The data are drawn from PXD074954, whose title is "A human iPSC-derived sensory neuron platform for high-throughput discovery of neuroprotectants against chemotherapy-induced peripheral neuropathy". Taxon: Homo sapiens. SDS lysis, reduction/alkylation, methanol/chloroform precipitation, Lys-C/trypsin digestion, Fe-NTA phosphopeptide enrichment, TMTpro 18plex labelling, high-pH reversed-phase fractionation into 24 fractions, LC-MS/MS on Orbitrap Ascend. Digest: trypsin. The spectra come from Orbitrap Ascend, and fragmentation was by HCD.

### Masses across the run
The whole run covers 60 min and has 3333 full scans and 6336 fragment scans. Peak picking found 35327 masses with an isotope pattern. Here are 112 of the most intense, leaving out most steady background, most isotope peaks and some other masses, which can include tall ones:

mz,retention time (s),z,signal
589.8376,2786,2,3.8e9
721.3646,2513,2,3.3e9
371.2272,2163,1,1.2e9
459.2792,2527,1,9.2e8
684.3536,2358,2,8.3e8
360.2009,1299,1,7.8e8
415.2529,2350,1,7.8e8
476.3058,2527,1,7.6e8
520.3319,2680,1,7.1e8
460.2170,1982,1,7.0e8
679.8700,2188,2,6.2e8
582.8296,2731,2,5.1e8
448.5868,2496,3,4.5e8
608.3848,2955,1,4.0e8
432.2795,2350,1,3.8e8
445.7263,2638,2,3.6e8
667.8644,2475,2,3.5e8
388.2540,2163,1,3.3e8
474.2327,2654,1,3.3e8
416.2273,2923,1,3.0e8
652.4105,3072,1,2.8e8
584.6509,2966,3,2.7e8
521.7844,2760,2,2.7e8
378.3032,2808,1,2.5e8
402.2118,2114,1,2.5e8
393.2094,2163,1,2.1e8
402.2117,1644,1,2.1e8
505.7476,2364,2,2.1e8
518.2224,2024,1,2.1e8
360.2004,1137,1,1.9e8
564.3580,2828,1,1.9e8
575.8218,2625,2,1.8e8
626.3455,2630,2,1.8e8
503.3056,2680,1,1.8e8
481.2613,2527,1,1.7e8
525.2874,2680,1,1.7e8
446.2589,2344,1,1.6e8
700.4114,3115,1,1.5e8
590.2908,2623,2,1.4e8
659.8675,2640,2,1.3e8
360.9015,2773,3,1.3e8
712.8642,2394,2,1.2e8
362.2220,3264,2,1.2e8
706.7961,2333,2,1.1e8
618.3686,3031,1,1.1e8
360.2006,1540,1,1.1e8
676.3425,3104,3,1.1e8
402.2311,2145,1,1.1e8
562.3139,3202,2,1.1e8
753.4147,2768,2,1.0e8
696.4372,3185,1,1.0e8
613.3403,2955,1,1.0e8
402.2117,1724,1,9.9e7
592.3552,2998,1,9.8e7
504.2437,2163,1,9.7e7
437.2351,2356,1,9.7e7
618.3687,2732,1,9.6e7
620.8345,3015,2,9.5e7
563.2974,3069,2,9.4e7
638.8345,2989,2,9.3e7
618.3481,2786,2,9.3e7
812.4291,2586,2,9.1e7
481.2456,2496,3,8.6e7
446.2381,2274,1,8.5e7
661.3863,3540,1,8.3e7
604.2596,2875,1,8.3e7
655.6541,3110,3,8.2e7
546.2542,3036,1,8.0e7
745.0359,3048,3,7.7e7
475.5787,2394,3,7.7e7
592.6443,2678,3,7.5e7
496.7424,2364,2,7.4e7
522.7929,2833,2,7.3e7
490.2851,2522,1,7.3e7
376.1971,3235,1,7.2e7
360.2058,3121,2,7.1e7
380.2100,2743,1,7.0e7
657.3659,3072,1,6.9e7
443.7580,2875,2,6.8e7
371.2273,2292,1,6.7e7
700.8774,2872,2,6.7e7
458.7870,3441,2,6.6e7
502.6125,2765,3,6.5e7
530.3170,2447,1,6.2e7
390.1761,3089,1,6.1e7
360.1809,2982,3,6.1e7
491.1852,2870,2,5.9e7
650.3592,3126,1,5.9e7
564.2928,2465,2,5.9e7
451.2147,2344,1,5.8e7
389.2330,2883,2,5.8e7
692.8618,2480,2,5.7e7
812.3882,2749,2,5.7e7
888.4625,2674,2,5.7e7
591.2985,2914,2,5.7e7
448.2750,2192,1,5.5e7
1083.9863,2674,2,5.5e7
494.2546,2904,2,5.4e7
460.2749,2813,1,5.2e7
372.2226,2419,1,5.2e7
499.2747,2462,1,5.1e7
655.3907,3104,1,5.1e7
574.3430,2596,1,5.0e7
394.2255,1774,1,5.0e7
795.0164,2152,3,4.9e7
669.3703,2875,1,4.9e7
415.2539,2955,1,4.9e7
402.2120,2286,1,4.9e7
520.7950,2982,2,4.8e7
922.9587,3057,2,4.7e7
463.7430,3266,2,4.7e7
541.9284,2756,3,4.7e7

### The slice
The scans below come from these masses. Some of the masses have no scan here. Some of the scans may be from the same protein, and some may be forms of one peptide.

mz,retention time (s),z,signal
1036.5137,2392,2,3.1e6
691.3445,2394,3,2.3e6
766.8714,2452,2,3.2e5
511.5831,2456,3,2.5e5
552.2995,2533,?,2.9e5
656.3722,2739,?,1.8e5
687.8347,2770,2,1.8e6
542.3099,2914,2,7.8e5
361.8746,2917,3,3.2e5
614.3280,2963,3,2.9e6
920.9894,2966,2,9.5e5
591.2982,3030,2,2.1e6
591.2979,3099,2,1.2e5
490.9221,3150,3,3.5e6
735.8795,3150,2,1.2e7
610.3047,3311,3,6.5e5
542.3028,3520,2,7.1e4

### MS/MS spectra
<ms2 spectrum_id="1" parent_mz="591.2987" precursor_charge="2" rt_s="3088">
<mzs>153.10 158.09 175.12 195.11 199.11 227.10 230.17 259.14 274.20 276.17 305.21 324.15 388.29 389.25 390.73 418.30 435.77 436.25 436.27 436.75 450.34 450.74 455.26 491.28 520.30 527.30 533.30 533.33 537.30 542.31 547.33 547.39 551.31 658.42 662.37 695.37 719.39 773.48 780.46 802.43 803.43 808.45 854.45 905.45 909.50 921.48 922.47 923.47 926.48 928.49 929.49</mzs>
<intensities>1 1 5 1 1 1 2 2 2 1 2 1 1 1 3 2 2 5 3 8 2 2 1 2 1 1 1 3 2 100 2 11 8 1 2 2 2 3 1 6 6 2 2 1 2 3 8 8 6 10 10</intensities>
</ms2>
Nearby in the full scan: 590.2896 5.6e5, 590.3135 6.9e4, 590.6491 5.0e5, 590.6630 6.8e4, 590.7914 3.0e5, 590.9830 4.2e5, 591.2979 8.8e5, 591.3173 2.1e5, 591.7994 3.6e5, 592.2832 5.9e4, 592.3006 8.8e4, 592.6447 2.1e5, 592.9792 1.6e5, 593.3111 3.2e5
Ion assignments: [(175.12, "y(1)+ +R"), (276.17, "y(2)+ +T"), (389.25, "y(3)+ +I"), (158.09, "y(1)-NH3+"), (259.14, "y(2)-NH3+"), (695.37, "b(4)-H3PO4+"), (808.45, "b(5)-H3PO4+"), (909.50, "b(6)-H3PO4+"), (542.31, "p-H3PO4++"), (305.21, "tag ion")]
Candidate: [TMTpro]-S[Phospho]SFSITR
Assignment confidence: 0.50
Other candidates: [TMTpro]-SSFS[Phospho]ITR (0.25); [TMTpro]-SS[Phospho]FSITR (0.15)
From: Thyroid hormone receptor-associated protein 3 (THRAP3, Q9Y2W1)

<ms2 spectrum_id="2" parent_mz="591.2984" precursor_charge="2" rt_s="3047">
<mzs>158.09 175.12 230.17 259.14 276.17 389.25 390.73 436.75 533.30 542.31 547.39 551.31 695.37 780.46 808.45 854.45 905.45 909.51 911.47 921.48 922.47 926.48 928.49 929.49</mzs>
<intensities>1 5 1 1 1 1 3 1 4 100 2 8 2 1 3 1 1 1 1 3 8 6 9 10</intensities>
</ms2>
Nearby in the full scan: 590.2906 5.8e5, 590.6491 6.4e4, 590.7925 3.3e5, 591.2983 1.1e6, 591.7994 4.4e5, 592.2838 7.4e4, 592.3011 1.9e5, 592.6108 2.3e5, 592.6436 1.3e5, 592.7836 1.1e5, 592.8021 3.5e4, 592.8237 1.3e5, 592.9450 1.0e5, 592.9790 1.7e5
Ion assignments: [(175.12, "y(1)+ +R"), (276.17, "y(2)+ +T"), (389.25, "y(3)+ +I"), (158.09, "y(1)-NH3+"), (259.14, "y(2)-NH3+"), (695.37, "b(4)-H3PO4+"), (808.45, "b(5)-H3PO4+"), (909.51, "b(6)-H3PO4+"), (542.31, "p-H3PO4++")]
Candidate: [TMTpro]-S[Phospho]SFSITR
Assignment confidence: 0.45
Other candidates: [TMTpro]-SSFS[Phospho]ITR (0.30); [TMTpro]-SS[Phospho]FSITR (0.25)
From: Thyroid hormone receptor-associated protein 3 (THRAP3, Q9Y2W1)

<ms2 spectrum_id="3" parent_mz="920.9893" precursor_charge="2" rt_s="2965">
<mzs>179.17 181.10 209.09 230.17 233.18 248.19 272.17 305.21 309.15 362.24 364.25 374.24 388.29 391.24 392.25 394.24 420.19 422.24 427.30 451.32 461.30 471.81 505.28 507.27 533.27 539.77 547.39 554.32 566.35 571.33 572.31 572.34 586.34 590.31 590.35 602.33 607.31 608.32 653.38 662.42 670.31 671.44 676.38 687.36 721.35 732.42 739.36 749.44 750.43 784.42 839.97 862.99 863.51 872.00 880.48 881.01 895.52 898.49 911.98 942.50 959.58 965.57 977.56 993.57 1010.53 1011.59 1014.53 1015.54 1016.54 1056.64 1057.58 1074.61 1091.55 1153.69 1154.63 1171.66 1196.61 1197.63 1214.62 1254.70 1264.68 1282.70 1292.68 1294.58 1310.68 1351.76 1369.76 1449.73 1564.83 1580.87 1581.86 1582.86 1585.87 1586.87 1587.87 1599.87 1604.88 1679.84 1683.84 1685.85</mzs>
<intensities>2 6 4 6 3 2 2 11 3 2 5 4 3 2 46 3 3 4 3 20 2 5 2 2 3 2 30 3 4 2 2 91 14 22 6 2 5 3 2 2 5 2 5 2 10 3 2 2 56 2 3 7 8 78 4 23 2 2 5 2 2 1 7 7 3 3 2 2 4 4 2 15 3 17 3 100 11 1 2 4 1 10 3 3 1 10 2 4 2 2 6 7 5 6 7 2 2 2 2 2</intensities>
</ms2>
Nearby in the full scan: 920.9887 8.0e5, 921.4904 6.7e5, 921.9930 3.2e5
Ion assignments: [(451.32, "y(1)+ +K[TMTpro]"), (566.35, "y(2)+ +D"), (653.38, "y(3)+ +S"), (750.43, "y(4)+ +P"), (863.51, "y(5)+ +L"), (977.56, "y(6)+ +N"), (1074.61, "y(7)+ +P"), (1171.66, "y(8)+ +P"), (586.34, "y(8)++"), (1449.73, "y(10)+ +PT[Phospho]"), (392.25, "b(1)+ +[TMTpro]-S"), (670.31, "b(3)+ +PT[Phospho]"), (1091.55, "b(7)+"), (732.42, "y(4)-H2O+"), (1057.58, "y(7)-NH3+"), (1154.63, "y(8)-NH3+"), (1254.70, "y(9)-H3PO4+"), (1351.76, "y(10)-H3PO4+"), (676.38, "y(10)-H3PO4++"), (572.34, "b(3)-H3PO4+"), (880.48, "b(6)-H3PO4+"), (993.57, "b(7)-H3PO4+"), (1292.68, "b(10)-H3PO4+"), (364.25, "a(1)+"), (461.30, "a(2)+"), (872.00, "p-H3PO4++"), (911.98, "p-H2O++"), (309.15, "internal PPN"), (422.24, "internal PPNL"), (305.21, "tag ion")]
Candidate: [TMTpro]-SPT[Phospho]PPNLPSDK[TMTpro]
Assignment confidence: 0.99
From: Rho GTPase-activating protein 32 (ARHGAP32, A7KAX9)

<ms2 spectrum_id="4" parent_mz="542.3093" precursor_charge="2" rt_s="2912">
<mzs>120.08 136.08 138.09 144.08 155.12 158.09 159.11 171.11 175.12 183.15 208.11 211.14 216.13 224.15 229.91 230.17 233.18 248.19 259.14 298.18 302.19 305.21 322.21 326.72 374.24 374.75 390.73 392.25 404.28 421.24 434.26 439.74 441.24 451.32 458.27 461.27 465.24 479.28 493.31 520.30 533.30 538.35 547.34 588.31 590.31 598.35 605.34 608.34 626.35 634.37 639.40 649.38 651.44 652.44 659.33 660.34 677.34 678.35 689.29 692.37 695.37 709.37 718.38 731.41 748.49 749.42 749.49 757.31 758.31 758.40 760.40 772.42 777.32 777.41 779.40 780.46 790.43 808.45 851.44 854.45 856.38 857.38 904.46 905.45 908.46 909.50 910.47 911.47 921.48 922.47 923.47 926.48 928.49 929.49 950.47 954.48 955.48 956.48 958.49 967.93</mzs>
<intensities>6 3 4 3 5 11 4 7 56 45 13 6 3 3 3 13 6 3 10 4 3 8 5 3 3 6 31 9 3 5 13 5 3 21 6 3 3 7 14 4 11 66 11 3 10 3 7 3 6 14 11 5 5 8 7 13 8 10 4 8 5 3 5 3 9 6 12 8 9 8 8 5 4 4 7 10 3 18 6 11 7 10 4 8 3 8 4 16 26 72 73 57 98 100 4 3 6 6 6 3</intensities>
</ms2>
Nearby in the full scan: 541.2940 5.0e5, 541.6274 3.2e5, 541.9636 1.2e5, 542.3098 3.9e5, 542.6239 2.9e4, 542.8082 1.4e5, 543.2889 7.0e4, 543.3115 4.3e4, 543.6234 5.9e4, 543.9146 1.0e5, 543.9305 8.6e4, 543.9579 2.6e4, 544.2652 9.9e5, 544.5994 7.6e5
Ion assignments: [(175.12, "y(1)+ +R"), (458.27, "y(4)+ +S[Dehydrated]IT"), (605.34, "y(5)+ +F"), (692.37, "y(6)+ +S"), (392.25, "b(1)+ +[TMTpro]-S"), (479.28, "b(2)+ +S"), (626.35, "b(3)+ +F"), (695.37, "b(4)+ +S[Dehydrated]"), (808.45, "b(5)+ +I"), (909.50, "b(6)+ +T"), (158.09, "y(1)-NH3+"), (259.14, "y(2)-NH3+"), (441.24, "y(4)-NH3+"), (588.31, "y(5)-NH3+"), (461.27, "b(2)-H2O+"), (608.34, "b(3)-H2O+"), (598.35, "a(3)+"), (780.46, "a(5)+"), (533.30, "p-H2O++"), (120.08, "imm(F)"), (305.21, "tag ion")]
Candidate: [TMTpro]-SSFS[Dehydrated]ITR
Assignment confidence: 0.90
From: Thyroid hormone receptor-associated protein 3 (THRAP3, Q9Y2W1)

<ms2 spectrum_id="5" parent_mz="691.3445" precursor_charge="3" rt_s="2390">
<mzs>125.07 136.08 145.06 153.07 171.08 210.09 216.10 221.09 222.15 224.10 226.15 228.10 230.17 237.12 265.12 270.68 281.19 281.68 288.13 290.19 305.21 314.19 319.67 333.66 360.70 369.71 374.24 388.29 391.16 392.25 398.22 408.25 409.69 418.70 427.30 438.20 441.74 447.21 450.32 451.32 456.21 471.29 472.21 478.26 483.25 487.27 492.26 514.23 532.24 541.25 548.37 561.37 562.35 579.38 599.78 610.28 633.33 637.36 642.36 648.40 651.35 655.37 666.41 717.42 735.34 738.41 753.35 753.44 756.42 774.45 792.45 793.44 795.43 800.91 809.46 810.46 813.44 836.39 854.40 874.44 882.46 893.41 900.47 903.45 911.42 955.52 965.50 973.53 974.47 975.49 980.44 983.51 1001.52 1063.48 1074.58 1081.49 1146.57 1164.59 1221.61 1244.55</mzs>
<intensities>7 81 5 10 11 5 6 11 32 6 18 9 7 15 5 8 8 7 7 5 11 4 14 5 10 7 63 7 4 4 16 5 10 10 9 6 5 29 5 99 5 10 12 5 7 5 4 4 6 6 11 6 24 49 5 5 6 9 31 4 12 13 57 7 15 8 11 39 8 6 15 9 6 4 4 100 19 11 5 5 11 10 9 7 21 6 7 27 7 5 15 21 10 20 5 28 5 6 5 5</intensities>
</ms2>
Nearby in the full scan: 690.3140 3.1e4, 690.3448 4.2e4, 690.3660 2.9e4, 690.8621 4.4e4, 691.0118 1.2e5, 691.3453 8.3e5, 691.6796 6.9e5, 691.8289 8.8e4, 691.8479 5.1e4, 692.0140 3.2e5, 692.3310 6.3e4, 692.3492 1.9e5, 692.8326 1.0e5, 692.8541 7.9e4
Ion assignments: [(451.32, "y(1)+ +K[TMTpro]"), (579.38, "y(2)+ +Q"), (290.19, "y(2)++"), (666.41, "y(3)+ +S"), (753.44, "y(4)+ +S"), (810.46, "y(5)+ +G"), (973.53, "y(6)+ +Y"), (487.27, "y(6)++"), (1074.58, "y(7)+ +T"), (800.91, "y(13)++"), (472.21, "b(1)+ +[TMTpro]-S[Phospho]"), (753.35, "b(4)+ +PPS"), (854.40, "b(5)+ +T"), (911.42, "b(6)+ +G"), (561.37, "y(2)-H2O+"), (562.35, "y(2)-NH3+"), (281.68, "y(2)-NH3++"), (648.40, "y(3)-H2O+"), (792.45, "y(5)-H2O+"), (793.44, "y(5)-NH3+"), (955.52, "y(6)-H2O+"), (478.26, "y(6)-H2O++"), (471.29, "b(2)-H3PO4+"), (655.37, "b(4)-H3PO4+"), (735.34, "b(4)-H2O+"), (756.42, "b(5)-H3PO4+"), (836.39, "b(5)-H2O+"), (813.44, "b(6)-H3PO4+"), (893.41, "b(6)-H2O+"), (900.47, "b(7)-H3PO4+"), (980.44, "b(7)-H2O+"), (1001.52, "b(8)-H3PO4+"), (1081.49, "b(8)-H2O+"), (1164.59, "b(9)-H3PO4+"), (1244.55, "b(9)-H2O+"), (1221.61, "b(10)-H3PO4+"), (145.06, "internal GS"), (216.10, "internal SQ"), (221.09, "internal YG"), (237.12, "internal TY-CO"), (265.12, "internal TY"), (136.08, "imm(Y)"), (305.21, "tag ion")]
Candidate: [TMTpro]-S[Phospho]PPSTGSTYGSSQK[TMTpro]
Assignment confidence: 0.99
From: Thyroid hormone receptor-associated protein 3 (THRAP3, Q9Y2W1)

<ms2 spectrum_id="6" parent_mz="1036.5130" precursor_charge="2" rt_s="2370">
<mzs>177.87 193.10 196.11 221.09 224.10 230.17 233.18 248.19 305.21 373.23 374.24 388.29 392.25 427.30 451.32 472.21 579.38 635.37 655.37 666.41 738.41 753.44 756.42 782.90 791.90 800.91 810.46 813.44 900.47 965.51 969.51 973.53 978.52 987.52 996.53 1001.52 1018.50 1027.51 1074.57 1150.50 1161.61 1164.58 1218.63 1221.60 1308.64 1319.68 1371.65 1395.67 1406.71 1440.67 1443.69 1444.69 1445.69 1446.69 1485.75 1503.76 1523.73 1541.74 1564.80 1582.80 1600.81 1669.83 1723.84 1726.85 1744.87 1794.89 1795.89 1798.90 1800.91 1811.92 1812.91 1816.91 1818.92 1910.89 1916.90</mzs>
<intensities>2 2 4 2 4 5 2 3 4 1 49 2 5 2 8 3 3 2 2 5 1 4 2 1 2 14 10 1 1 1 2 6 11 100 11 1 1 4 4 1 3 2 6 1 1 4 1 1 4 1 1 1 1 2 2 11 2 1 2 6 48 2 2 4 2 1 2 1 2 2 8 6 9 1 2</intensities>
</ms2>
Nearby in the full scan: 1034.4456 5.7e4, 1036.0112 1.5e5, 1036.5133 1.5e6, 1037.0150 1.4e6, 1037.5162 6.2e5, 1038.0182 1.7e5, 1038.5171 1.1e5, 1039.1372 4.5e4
The same neutral mass as scan 5, in a different charge state and at about the same time. The peaks in common include that scan's y(1)+, y(2)+, y(3)+, y(4)+, y(5)+, y(6)+, y(7)+ and y(13)++.
Ion assignments: [(451.32, "y(1)+ +K[TMTpro]"), (579.38, "y(2)+ +Q"), (666.41, "y(3)+ +S"), (753.44, "y(4)+ +S"), (810.46, "y(5)+ +G"), (973.53, "y(6)+ +Y"), (1074.57, "y(7)+ +T"), (1161.61, "y(8)+ +S"), (1218.63, "y(9)+ +G"), (1319.68, "y(10)+ +T"), (1406.71, "y(11)+ +S"), (1503.76, "y(12)+ +P"), (1600.81, "y(13)+ +P"), (800.91, "y(13)++"), (472.21, "b(1)+ +[TMTpro]-S[Phospho]"), (1485.75, "y(12)-H2O+"), (1582.80, "y(13)-H2O+"), (791.90, "y(13)-H2O++"), (655.37, "b(4)-H3PO4+"), (756.42, "b(5)-H3PO4+"), (813.44, "b(6)-H3PO4+"), (900.47, "b(7)-H3PO4+"), (1001.52, "b(8)-H3PO4+"), (1164.58, "b(9)-H3PO4+"), (1221.60, "b(10)-H3PO4+"), (1308.64, "b(11)-H3PO4+"), (1395.67, "b(12)-H3PO4+"), (1523.73, "b(13)-H3PO4+"), (987.52, "p-H3PO4++"), (1027.51, "p-H2O++"), (193.10, "internal YG-CO"), (221.09, "internal YG"), (305.21, "tag ion")]
Candidate: [TMTpro]-S[Phospho]PPSTGSTYGSSQK[TMTpro]
Assignment confidence: 0.99
From: Thyroid hormone receptor-associated protein 3 (THRAP3, Q9Y2W1)

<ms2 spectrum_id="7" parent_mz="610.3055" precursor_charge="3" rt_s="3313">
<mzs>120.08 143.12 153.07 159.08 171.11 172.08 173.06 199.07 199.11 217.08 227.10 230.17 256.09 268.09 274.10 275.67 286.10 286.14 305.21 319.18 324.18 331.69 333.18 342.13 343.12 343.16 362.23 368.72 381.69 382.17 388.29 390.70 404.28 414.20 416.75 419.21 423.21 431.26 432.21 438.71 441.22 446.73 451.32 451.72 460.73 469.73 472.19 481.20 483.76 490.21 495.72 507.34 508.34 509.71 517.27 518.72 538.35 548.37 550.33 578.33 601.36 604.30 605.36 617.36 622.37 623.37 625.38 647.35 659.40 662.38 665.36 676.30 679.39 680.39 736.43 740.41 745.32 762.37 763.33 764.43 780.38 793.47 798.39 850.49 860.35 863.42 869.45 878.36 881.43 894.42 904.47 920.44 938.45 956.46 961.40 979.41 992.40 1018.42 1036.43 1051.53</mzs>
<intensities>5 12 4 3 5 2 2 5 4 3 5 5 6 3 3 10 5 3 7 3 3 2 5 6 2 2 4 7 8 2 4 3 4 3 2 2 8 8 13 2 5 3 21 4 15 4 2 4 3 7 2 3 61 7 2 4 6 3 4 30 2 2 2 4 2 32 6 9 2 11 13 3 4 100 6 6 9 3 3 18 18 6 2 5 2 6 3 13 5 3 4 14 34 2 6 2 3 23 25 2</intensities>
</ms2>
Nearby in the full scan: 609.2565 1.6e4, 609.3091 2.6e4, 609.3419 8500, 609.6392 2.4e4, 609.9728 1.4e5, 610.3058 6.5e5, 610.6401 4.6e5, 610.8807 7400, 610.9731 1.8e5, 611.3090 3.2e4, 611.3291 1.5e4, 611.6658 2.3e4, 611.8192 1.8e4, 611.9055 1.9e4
Ion assignments: [(451.32, "y(1)+ +K[TMTpro]"), (508.34, "y(2)+ +G"), (623.37, "y(3)+ +D"), (680.39, "y(4)+ +G"), (793.47, "y(5)+ +L"), (850.49, "y(6)+ +G"), (362.23, "b(1)+ +[TMTpro]-G"), (676.30, "b(3)+ +S[Phospho]F"), (763.33, "b(4)+ +S"), (878.36, "b(5)+ +D"), (979.41, "b(6)+ +T"), (1036.43, "b(7)+ +G"), (605.36, "y(3)-H2O+"), (662.38, "y(4)-H2O+"), (331.69, "y(4)-H2O++"), (416.75, "y(6)-H2O++"), (431.26, "b(2)-H3PO4+"), (578.33, "b(3)-H3PO4+"), (665.36, "b(4)-H3PO4+"), (745.32, "b(4)-H2O+"), (780.38, "b(5)-H3PO4+"), (860.35, "b(5)-H2O+"), (881.43, "b(6)-H3PO4+"), (961.40, "b(6)-H2O+"), (938.45, "b(7)-H3PO4+"), (1018.42, "b(7)-H2O+"), (1051.53, "b(8)-H3PO4+"), (604.30, "p-H2O+++"), (143.12, "internal GL-CO"), (159.08, "internal TG"), (171.11, "internal GL"), (173.06, "internal GD"), (199.07, "internal DT-H2O"), (217.08, "internal DT"), (256.09, "internal DTG-H2O"), (274.10, "internal DTG"), (286.14, "internal LGD"), (343.16, "internal GLGD"), (120.08, "imm(F)"), (305.21, "tag ion")]
Candidate: [TMTpro]-GS[Phospho]FSDTGLGDGK[TMTpro]
Assignment confidence: 0.99
From: Thyroid hormone receptor-associated protein 3 (THRAP3, Q9Y2W1)

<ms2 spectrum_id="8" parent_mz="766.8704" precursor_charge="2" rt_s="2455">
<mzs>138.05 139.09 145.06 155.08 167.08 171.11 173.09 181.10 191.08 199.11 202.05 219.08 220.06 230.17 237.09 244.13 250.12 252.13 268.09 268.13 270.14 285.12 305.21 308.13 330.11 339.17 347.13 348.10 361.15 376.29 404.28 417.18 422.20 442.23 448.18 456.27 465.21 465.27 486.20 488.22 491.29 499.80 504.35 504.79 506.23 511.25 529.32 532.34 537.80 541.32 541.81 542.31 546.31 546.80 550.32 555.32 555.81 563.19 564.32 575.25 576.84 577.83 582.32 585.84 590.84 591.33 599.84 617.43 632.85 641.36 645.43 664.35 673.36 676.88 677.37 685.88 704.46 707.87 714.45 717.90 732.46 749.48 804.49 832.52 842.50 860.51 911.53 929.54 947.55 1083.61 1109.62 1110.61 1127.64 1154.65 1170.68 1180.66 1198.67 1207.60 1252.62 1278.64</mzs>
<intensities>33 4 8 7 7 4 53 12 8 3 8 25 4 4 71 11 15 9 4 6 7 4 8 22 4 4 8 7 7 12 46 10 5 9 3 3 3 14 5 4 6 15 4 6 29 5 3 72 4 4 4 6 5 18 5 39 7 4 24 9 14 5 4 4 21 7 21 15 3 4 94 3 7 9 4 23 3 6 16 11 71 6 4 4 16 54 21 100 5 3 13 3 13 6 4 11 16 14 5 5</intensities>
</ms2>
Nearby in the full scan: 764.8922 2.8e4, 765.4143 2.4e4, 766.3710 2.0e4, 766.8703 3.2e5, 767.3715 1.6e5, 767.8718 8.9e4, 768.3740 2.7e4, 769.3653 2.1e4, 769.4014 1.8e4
Ion assignments: [(237.09, "y(2)+ +M[Oxidation]A"), (308.13, "y(3)+ +A"), (506.23, "y(5)+ +PT"), (404.28, "b(1)+ +[TMTpro]-V"), (532.34, "b(2)+ +Q"), (645.43, "b(3)+ +I"), (732.46, "b(4)+ +S"), (860.51, "b(5)+ +Q"), (173.09, "y(2)-CH4SO+"), (219.08, "y(2)-H2O+"), (244.13, "y(3)-CH4SO+"), (442.23, "y(5)-CH4SO+"), (488.22, "y(5)-H2O+"), (575.25, "y(6)-H3PO4+"), (714.45, "b(4)-H2O+"), (842.50, "b(5)-H2O+"), (929.54, "b(6)-H3PO4+"), (1127.64, "b(8)-H3PO4+"), (1207.60, "b(8)-H2O+"), (1198.67, "b(9)-H3PO4+"), (1278.64, "b(9)-H2O+"), (376.29, "a(1)+"), (504.35, "a(2)+"), (617.43, "a(3)+"), (704.46, "a(4)+"), (832.52, "a(5)+"), (171.11, "internal PT-CO"), (181.10, "internal PT-H2O"), (199.11, "internal PT"), (252.13, "internal PTA-H2O"), (270.14, "internal PTA"), (417.18, "internal PTAM[Oxidation]"), (305.21, "tag ion")]
Candidate: [TMTpro]-VQISQS[Phospho]PTAM[Oxidation]A
Assignment confidence: 0.99
From: Ephrin type-B receptor 1 (EPHB1, P54762)

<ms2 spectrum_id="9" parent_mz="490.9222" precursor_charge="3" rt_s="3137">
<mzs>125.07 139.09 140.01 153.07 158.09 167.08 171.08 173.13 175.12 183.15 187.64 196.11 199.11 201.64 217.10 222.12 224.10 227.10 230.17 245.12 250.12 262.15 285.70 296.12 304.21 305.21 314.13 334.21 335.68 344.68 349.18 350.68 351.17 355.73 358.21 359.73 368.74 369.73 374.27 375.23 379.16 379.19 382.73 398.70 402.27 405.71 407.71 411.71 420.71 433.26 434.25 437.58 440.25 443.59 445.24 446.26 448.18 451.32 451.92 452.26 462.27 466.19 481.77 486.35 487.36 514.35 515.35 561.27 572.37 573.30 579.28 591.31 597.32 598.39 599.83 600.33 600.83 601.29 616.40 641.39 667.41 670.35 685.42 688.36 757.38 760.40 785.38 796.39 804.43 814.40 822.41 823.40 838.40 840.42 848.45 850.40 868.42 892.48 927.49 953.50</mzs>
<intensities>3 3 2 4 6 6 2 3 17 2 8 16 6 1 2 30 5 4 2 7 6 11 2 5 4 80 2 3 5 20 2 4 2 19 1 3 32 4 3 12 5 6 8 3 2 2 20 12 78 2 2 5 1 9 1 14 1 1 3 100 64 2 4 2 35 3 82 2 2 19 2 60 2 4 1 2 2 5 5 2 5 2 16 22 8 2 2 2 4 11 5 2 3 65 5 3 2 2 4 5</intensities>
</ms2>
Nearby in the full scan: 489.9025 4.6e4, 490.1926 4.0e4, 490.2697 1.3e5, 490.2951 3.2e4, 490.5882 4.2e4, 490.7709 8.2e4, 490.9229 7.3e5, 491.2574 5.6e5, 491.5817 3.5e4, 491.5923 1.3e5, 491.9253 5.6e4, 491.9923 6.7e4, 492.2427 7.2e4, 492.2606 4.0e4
Ion assignments: [(175.12, "y(1)+ +R"), (262.15, "y(2)+ +S"), (375.23, "y(3)+ +L"), (462.27, "y(4)+ +S"), (591.31, "y(5)+ +E"), (688.36, "y(6)+ +P"), (344.68, "y(6)++"), (402.27, "b(1)+ +[TMTpro]-P"), (515.35, "b(2)+ +L"), (616.40, "b(3)+ +T"), (158.09, "y(1)-NH3+"), (245.12, "y(2)-NH3+"), (358.21, "y(3)-NH3+"), (445.24, "y(4)-NH3+"), (573.30, "y(5)-H2O+"), (670.35, "y(6)-H2O+"), (335.68, "y(6)-H2O++"), (757.38, "y(7)-H3PO4+"), (379.19, "y(7)-H3PO4++"), (598.39, "b(3)-H2O+"), (685.42, "b(4)-H3PO4+"), (374.27, "a(1)+"), (487.36, "a(2)+"), (296.12, "internal PES-H2O"), (314.13, "internal PES"), (305.21, "tag ion")]
Candidate: [TMTpro]-PLTS[Phospho]PESLSR
Assignment confidence: 0.99
From: Large proline-rich protein BAG6 (BAG6, P46379)

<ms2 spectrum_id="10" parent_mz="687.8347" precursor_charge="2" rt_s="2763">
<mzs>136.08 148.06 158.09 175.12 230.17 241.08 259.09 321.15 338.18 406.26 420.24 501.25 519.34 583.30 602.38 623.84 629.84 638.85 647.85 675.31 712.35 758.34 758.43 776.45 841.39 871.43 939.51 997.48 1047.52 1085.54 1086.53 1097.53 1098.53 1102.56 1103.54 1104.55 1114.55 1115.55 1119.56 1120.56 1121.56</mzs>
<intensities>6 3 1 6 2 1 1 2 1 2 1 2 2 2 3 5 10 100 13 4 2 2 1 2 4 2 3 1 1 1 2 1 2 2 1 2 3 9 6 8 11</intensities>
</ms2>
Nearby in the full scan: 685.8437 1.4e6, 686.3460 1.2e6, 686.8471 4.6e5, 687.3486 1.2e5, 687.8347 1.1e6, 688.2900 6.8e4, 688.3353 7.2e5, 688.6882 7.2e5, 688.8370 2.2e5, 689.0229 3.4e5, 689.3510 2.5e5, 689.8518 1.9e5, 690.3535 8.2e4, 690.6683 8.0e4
Ion assignments: [(175.12, "y(1)+ +R"), (338.18, "y(2)+ +Y"), (501.25, "y(3)+ +Y"), (675.31, "y(5)+ +SS"), (406.26, "b(1)+ +[TMTpro]-T"), (519.34, "b(2)+ +I"), (158.09, "y(1)-NH3+"), (321.15, "y(2)-NH3+"), (758.34, "y(6)-H3PO4+"), (871.43, "y(7)-H3PO4+"), (602.38, "b(3)-H3PO4+"), (776.45, "b(5)-H3PO4+"), (939.51, "b(6)-H3PO4+"), (638.85, "p-H3PO4++"), (136.08, "imm(Y)")]
Candidate: [TMTpro]-TIT[Phospho]SSYYR
Assignment confidence: 0.95
From: Ras-related protein Rab-1A (RAB1A, P62820) (or a close relative)

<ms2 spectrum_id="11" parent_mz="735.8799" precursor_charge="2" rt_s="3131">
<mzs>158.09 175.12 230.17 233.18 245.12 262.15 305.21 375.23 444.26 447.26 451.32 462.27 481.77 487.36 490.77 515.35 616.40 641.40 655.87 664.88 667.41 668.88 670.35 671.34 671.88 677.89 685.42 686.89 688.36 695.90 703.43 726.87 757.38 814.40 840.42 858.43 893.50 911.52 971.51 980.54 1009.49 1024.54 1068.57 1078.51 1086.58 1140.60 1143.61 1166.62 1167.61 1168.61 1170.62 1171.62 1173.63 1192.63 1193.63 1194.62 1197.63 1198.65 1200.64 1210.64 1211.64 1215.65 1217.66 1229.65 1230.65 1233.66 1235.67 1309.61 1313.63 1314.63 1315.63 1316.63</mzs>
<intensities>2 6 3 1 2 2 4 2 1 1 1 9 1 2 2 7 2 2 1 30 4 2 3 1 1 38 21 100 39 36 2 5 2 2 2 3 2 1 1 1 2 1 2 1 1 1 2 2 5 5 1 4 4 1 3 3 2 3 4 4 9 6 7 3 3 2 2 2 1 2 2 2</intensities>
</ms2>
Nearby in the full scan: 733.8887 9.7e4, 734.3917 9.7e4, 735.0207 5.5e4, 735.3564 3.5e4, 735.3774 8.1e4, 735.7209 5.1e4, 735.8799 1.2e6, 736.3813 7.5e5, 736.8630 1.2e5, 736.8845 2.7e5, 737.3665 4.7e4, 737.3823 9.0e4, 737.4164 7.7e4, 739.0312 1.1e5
Same neutral mass as scan 9, in a different charge state and at about the same time. Shared peaks include that scan's b(2)+, b(3)+, y(1)+, y(2)+, y(3)+, y(4)+ and y(6)+.
Ion assignments: [(175.12, "y(1)+ +R"), (262.15, "y(2)+ +S"), (375.23, "y(3)+ +L"), (462.27, "y(4)+ +S"), (688.36, "y(6)+ +PE"), (515.35, "b(2)+ +[TMTpro]-PL"), (616.40, "b(3)+ +T"), (1009.49, "b(6)+ +S[Phospho]PE"), (158.09, "y(1)-NH3+"), (245.12, "y(2)-NH3+"), (444.26, "y(4)-H2O+"), (670.35, "y(6)-H2O+"), (671.34, "y(6)-NH3+"), (757.38, "y(7)-H3PO4+"), (858.43, "y(8)-H3PO4+"), (971.51, "y(9)-H3PO4+"), (685.42, "b(4)-H3PO4+"), (911.52, "b(6)-H3PO4+"), (1078.51, "b(7)-H2O+"), (487.36, "a(2)+"), (686.89, "p-H3PO4++"), (726.87, "p-H2O++"), (305.21, "tag ion")]
Candidate: [TMTpro]-PLTS[Phospho]PESLSR
Assignment confidence: 0.99
From: Large proline-rich protein BAG6 (BAG6, P46379)

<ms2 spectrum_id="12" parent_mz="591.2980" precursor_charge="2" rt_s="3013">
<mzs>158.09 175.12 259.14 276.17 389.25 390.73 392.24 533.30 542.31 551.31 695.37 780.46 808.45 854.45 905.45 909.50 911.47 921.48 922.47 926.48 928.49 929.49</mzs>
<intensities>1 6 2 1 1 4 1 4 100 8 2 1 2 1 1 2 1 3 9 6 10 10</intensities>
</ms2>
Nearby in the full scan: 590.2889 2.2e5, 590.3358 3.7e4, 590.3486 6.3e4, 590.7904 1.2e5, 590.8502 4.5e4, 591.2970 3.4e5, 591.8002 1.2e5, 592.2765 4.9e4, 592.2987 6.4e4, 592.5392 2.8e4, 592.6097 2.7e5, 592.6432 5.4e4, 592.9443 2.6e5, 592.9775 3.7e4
Ion assignments: [(175.12, "y(1)+ +R"), (276.17, "y(2)+ +T"), (389.25, "y(3)+ +I"), (392.24, "b(1)+ +[TMTpro]-S"), (158.09, "y(1)-NH3+"), (259.14, "y(2)-NH3+"), (695.37, "b(4)-H3PO4+"), (808.45, "b(5)-H3PO4+"), (909.50, "b(6)-H3PO4+"), (542.31, "p-H3PO4++")]
Candidate: [TMTpro]-SS[Phospho]FSITR
Assignment confidence: 0.50
Other candidates: [TMTpro]-SSFS[Phospho]ITR (0.40)
From: Thyroid hormone receptor-associated protein 3 (THRAP3, Q9Y2W1)

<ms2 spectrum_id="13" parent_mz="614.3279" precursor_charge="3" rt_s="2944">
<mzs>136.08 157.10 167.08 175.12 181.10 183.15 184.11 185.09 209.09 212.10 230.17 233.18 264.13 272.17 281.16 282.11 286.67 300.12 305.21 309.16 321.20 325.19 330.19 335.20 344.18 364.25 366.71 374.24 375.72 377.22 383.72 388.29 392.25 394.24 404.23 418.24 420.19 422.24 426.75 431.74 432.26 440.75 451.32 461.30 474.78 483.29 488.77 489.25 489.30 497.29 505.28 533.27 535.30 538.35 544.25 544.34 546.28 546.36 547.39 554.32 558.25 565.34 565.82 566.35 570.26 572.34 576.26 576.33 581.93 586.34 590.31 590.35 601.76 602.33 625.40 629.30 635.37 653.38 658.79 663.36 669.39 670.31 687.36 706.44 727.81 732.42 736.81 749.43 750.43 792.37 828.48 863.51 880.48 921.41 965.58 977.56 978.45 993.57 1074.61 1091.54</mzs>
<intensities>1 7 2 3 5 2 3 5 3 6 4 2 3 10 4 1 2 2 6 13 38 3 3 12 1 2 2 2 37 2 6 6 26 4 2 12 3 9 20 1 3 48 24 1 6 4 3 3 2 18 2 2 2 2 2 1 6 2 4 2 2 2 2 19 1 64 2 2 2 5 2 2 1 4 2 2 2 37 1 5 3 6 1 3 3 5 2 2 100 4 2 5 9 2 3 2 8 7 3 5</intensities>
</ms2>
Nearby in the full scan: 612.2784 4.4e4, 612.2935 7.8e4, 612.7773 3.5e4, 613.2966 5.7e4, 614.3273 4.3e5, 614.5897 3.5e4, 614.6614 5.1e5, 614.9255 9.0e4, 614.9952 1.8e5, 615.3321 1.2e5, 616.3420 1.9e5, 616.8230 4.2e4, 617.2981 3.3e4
The same neutral mass as scan 3, at another charge and at about the same time. The peaks in common include that scan's y(1)+, y(2)+, y(3)+, y(4)+, y(5)+, y(6)+, y(7)+ and y(8)++.
Ion assignments: [(451.32, "y(1)+ +K[TMTpro]"), (566.35, "y(2)+ +D"), (653.38, "y(3)+ +S"), (750.43, "y(4)+ +P"), (375.72, "y(4)++"), (863.51, "y(5)+ +L"), (432.26, "y(5)++"), (977.56, "y(6)+ +N"), (1074.61, "y(7)+ +P"), (586.34, "y(8)++ +P"), (392.25, "b(1)+ +[TMTpro]-S"), (489.30, "b(2)+ +P"), (670.31, "b(3)+ +T[Phospho]"), (978.45, "b(6)+ +PPN"), (1091.54, "b(7)+ +L"), (635.37, "y(3)-H2O+"), (732.42, "y(4)-H2O+"), (366.71, "y(4)-H2O++"), (572.34, "b(3)-H3PO4+"), (669.39, "b(4)-H3PO4+"), (880.48, "b(6)-H3PO4+"), (993.57, "b(7)-H3PO4+"), (364.25, "a(1)+"), (461.30, "a(2)+"), (157.10, "internal PS-CO"), (167.08, "internal PS-H2O"), (184.11, "internal PN-CO"), (185.09, "internal PS"), (212.10, "internal PN"), (282.11, "internal PSD-H2O"), (300.12, "internal PSD"), (309.16, "internal PPN"), (325.19, "internal PNL"), (422.24, "internal PPNL"), (305.21, "tag ion")]
Candidate: [TMTpro]-SPT[Phospho]PPNLPSDK[TMTpro]
Assignment confidence: 0.99
From: Rho GTPase-activating protein 32 (ARHGAP32, A7KAX9)

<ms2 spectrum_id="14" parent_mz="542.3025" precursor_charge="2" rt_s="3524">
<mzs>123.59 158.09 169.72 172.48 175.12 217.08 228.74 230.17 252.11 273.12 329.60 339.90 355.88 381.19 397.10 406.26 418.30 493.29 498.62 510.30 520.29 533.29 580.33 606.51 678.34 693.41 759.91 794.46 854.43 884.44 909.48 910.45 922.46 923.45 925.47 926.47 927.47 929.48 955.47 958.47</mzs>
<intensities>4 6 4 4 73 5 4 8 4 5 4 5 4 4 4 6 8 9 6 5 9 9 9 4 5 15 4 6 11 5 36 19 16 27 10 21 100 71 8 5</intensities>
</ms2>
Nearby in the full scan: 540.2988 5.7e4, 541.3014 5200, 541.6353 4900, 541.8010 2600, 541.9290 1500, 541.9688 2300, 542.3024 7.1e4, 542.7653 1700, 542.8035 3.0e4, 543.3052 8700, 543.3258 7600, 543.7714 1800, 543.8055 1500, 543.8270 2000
Ion assignments: [(175.12, "y(1)+ +R"), (678.34, "y(6)+"), (406.26, "b(1)+ +[TMTpro]-T"), (493.29, "b(2)+ +S"), (580.33, "b(3)+ +S"), (693.41, "b(4)+ +L"), (794.46, "b(5)+ +T"), (909.48, "b(6)+ +D"), (158.09, "y(1)-NH3+"), (273.12, "y(2)-NH3+"), (533.29, "p-H2O++")]
Candidate: [TMTpro]-TSSLTDR
Assignment confidence: 0.99
From: Long-chain-fatty-acid--CoA ligase ACSBG1 (ACSBG1, Q96GR2)

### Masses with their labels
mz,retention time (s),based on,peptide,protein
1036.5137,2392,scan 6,[TMTpro]-S[Phospho]PPSTGSTYGSSQK[TMTpro],THRAP3
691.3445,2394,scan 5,[TMTpro]-S[Phospho]PPSTGSTYGSSQK[TMTpro],THRAP3
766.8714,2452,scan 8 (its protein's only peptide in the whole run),[TMTpro]-VQISQS[Phospho]PTAM[Oxidation]A,EPHB1 (rests on one peptide)
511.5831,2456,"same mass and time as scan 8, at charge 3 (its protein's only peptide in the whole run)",[TMTpro]-VQISQS[Phospho]PTAM[Oxidation]A,EPHB1 (rests on one peptide)
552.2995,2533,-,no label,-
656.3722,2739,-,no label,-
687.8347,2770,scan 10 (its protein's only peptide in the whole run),[TMTpro]-TIT[Phospho]SSYYR,RAB1A (or a close relative) (rests on one peptide)
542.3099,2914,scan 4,[TMTpro]-SSFS[Dehydrated]ITR,THRAP3
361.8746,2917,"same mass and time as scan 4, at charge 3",[TMTpro]-SSFS[Dehydrated]ITR,THRAP3
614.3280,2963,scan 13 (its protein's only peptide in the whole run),[TMTpro]-SPT[Phospho]PPNLPSDK[TMTpro],ARHGAP32 (rests on one peptide)
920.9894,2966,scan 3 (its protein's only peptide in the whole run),[TMTpro]-SPT[Phospho]PPNLPSDK[TMTpro],ARHGAP32 (rests on one peptide)
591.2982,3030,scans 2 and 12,[TMTpro]-SS[Phospho]FSITR (site uncertain),THRAP3
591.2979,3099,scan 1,[TMTpro]-S[Phospho]SFSITR (site uncertain),THRAP3
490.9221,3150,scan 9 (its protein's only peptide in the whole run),[TMTpro]-PLTS[Phospho]PESLSR,BAG6 (rests on one peptide)
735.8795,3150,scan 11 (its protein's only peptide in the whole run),[TMTpro]-PLTS[Phospho]PESLSR,BAG6 (rests on one peptide)
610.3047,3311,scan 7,[TMTpro]-GS[Phospho]FSDTGLGDGK[TMTpro],THRAP3
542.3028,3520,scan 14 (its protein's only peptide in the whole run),[TMTpro]-TSSLTDR,ACSBG1 (rests on one peptide)

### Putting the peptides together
- Scans 1, 2, 4, 5, 6, 7 and 12: 3 peptides of Thyroid hormone receptor-associated protein 3 (THRAP3, Q9Y2W1). These scans cover residues 320-333, 376-387 and 559-565 of its 955 residues.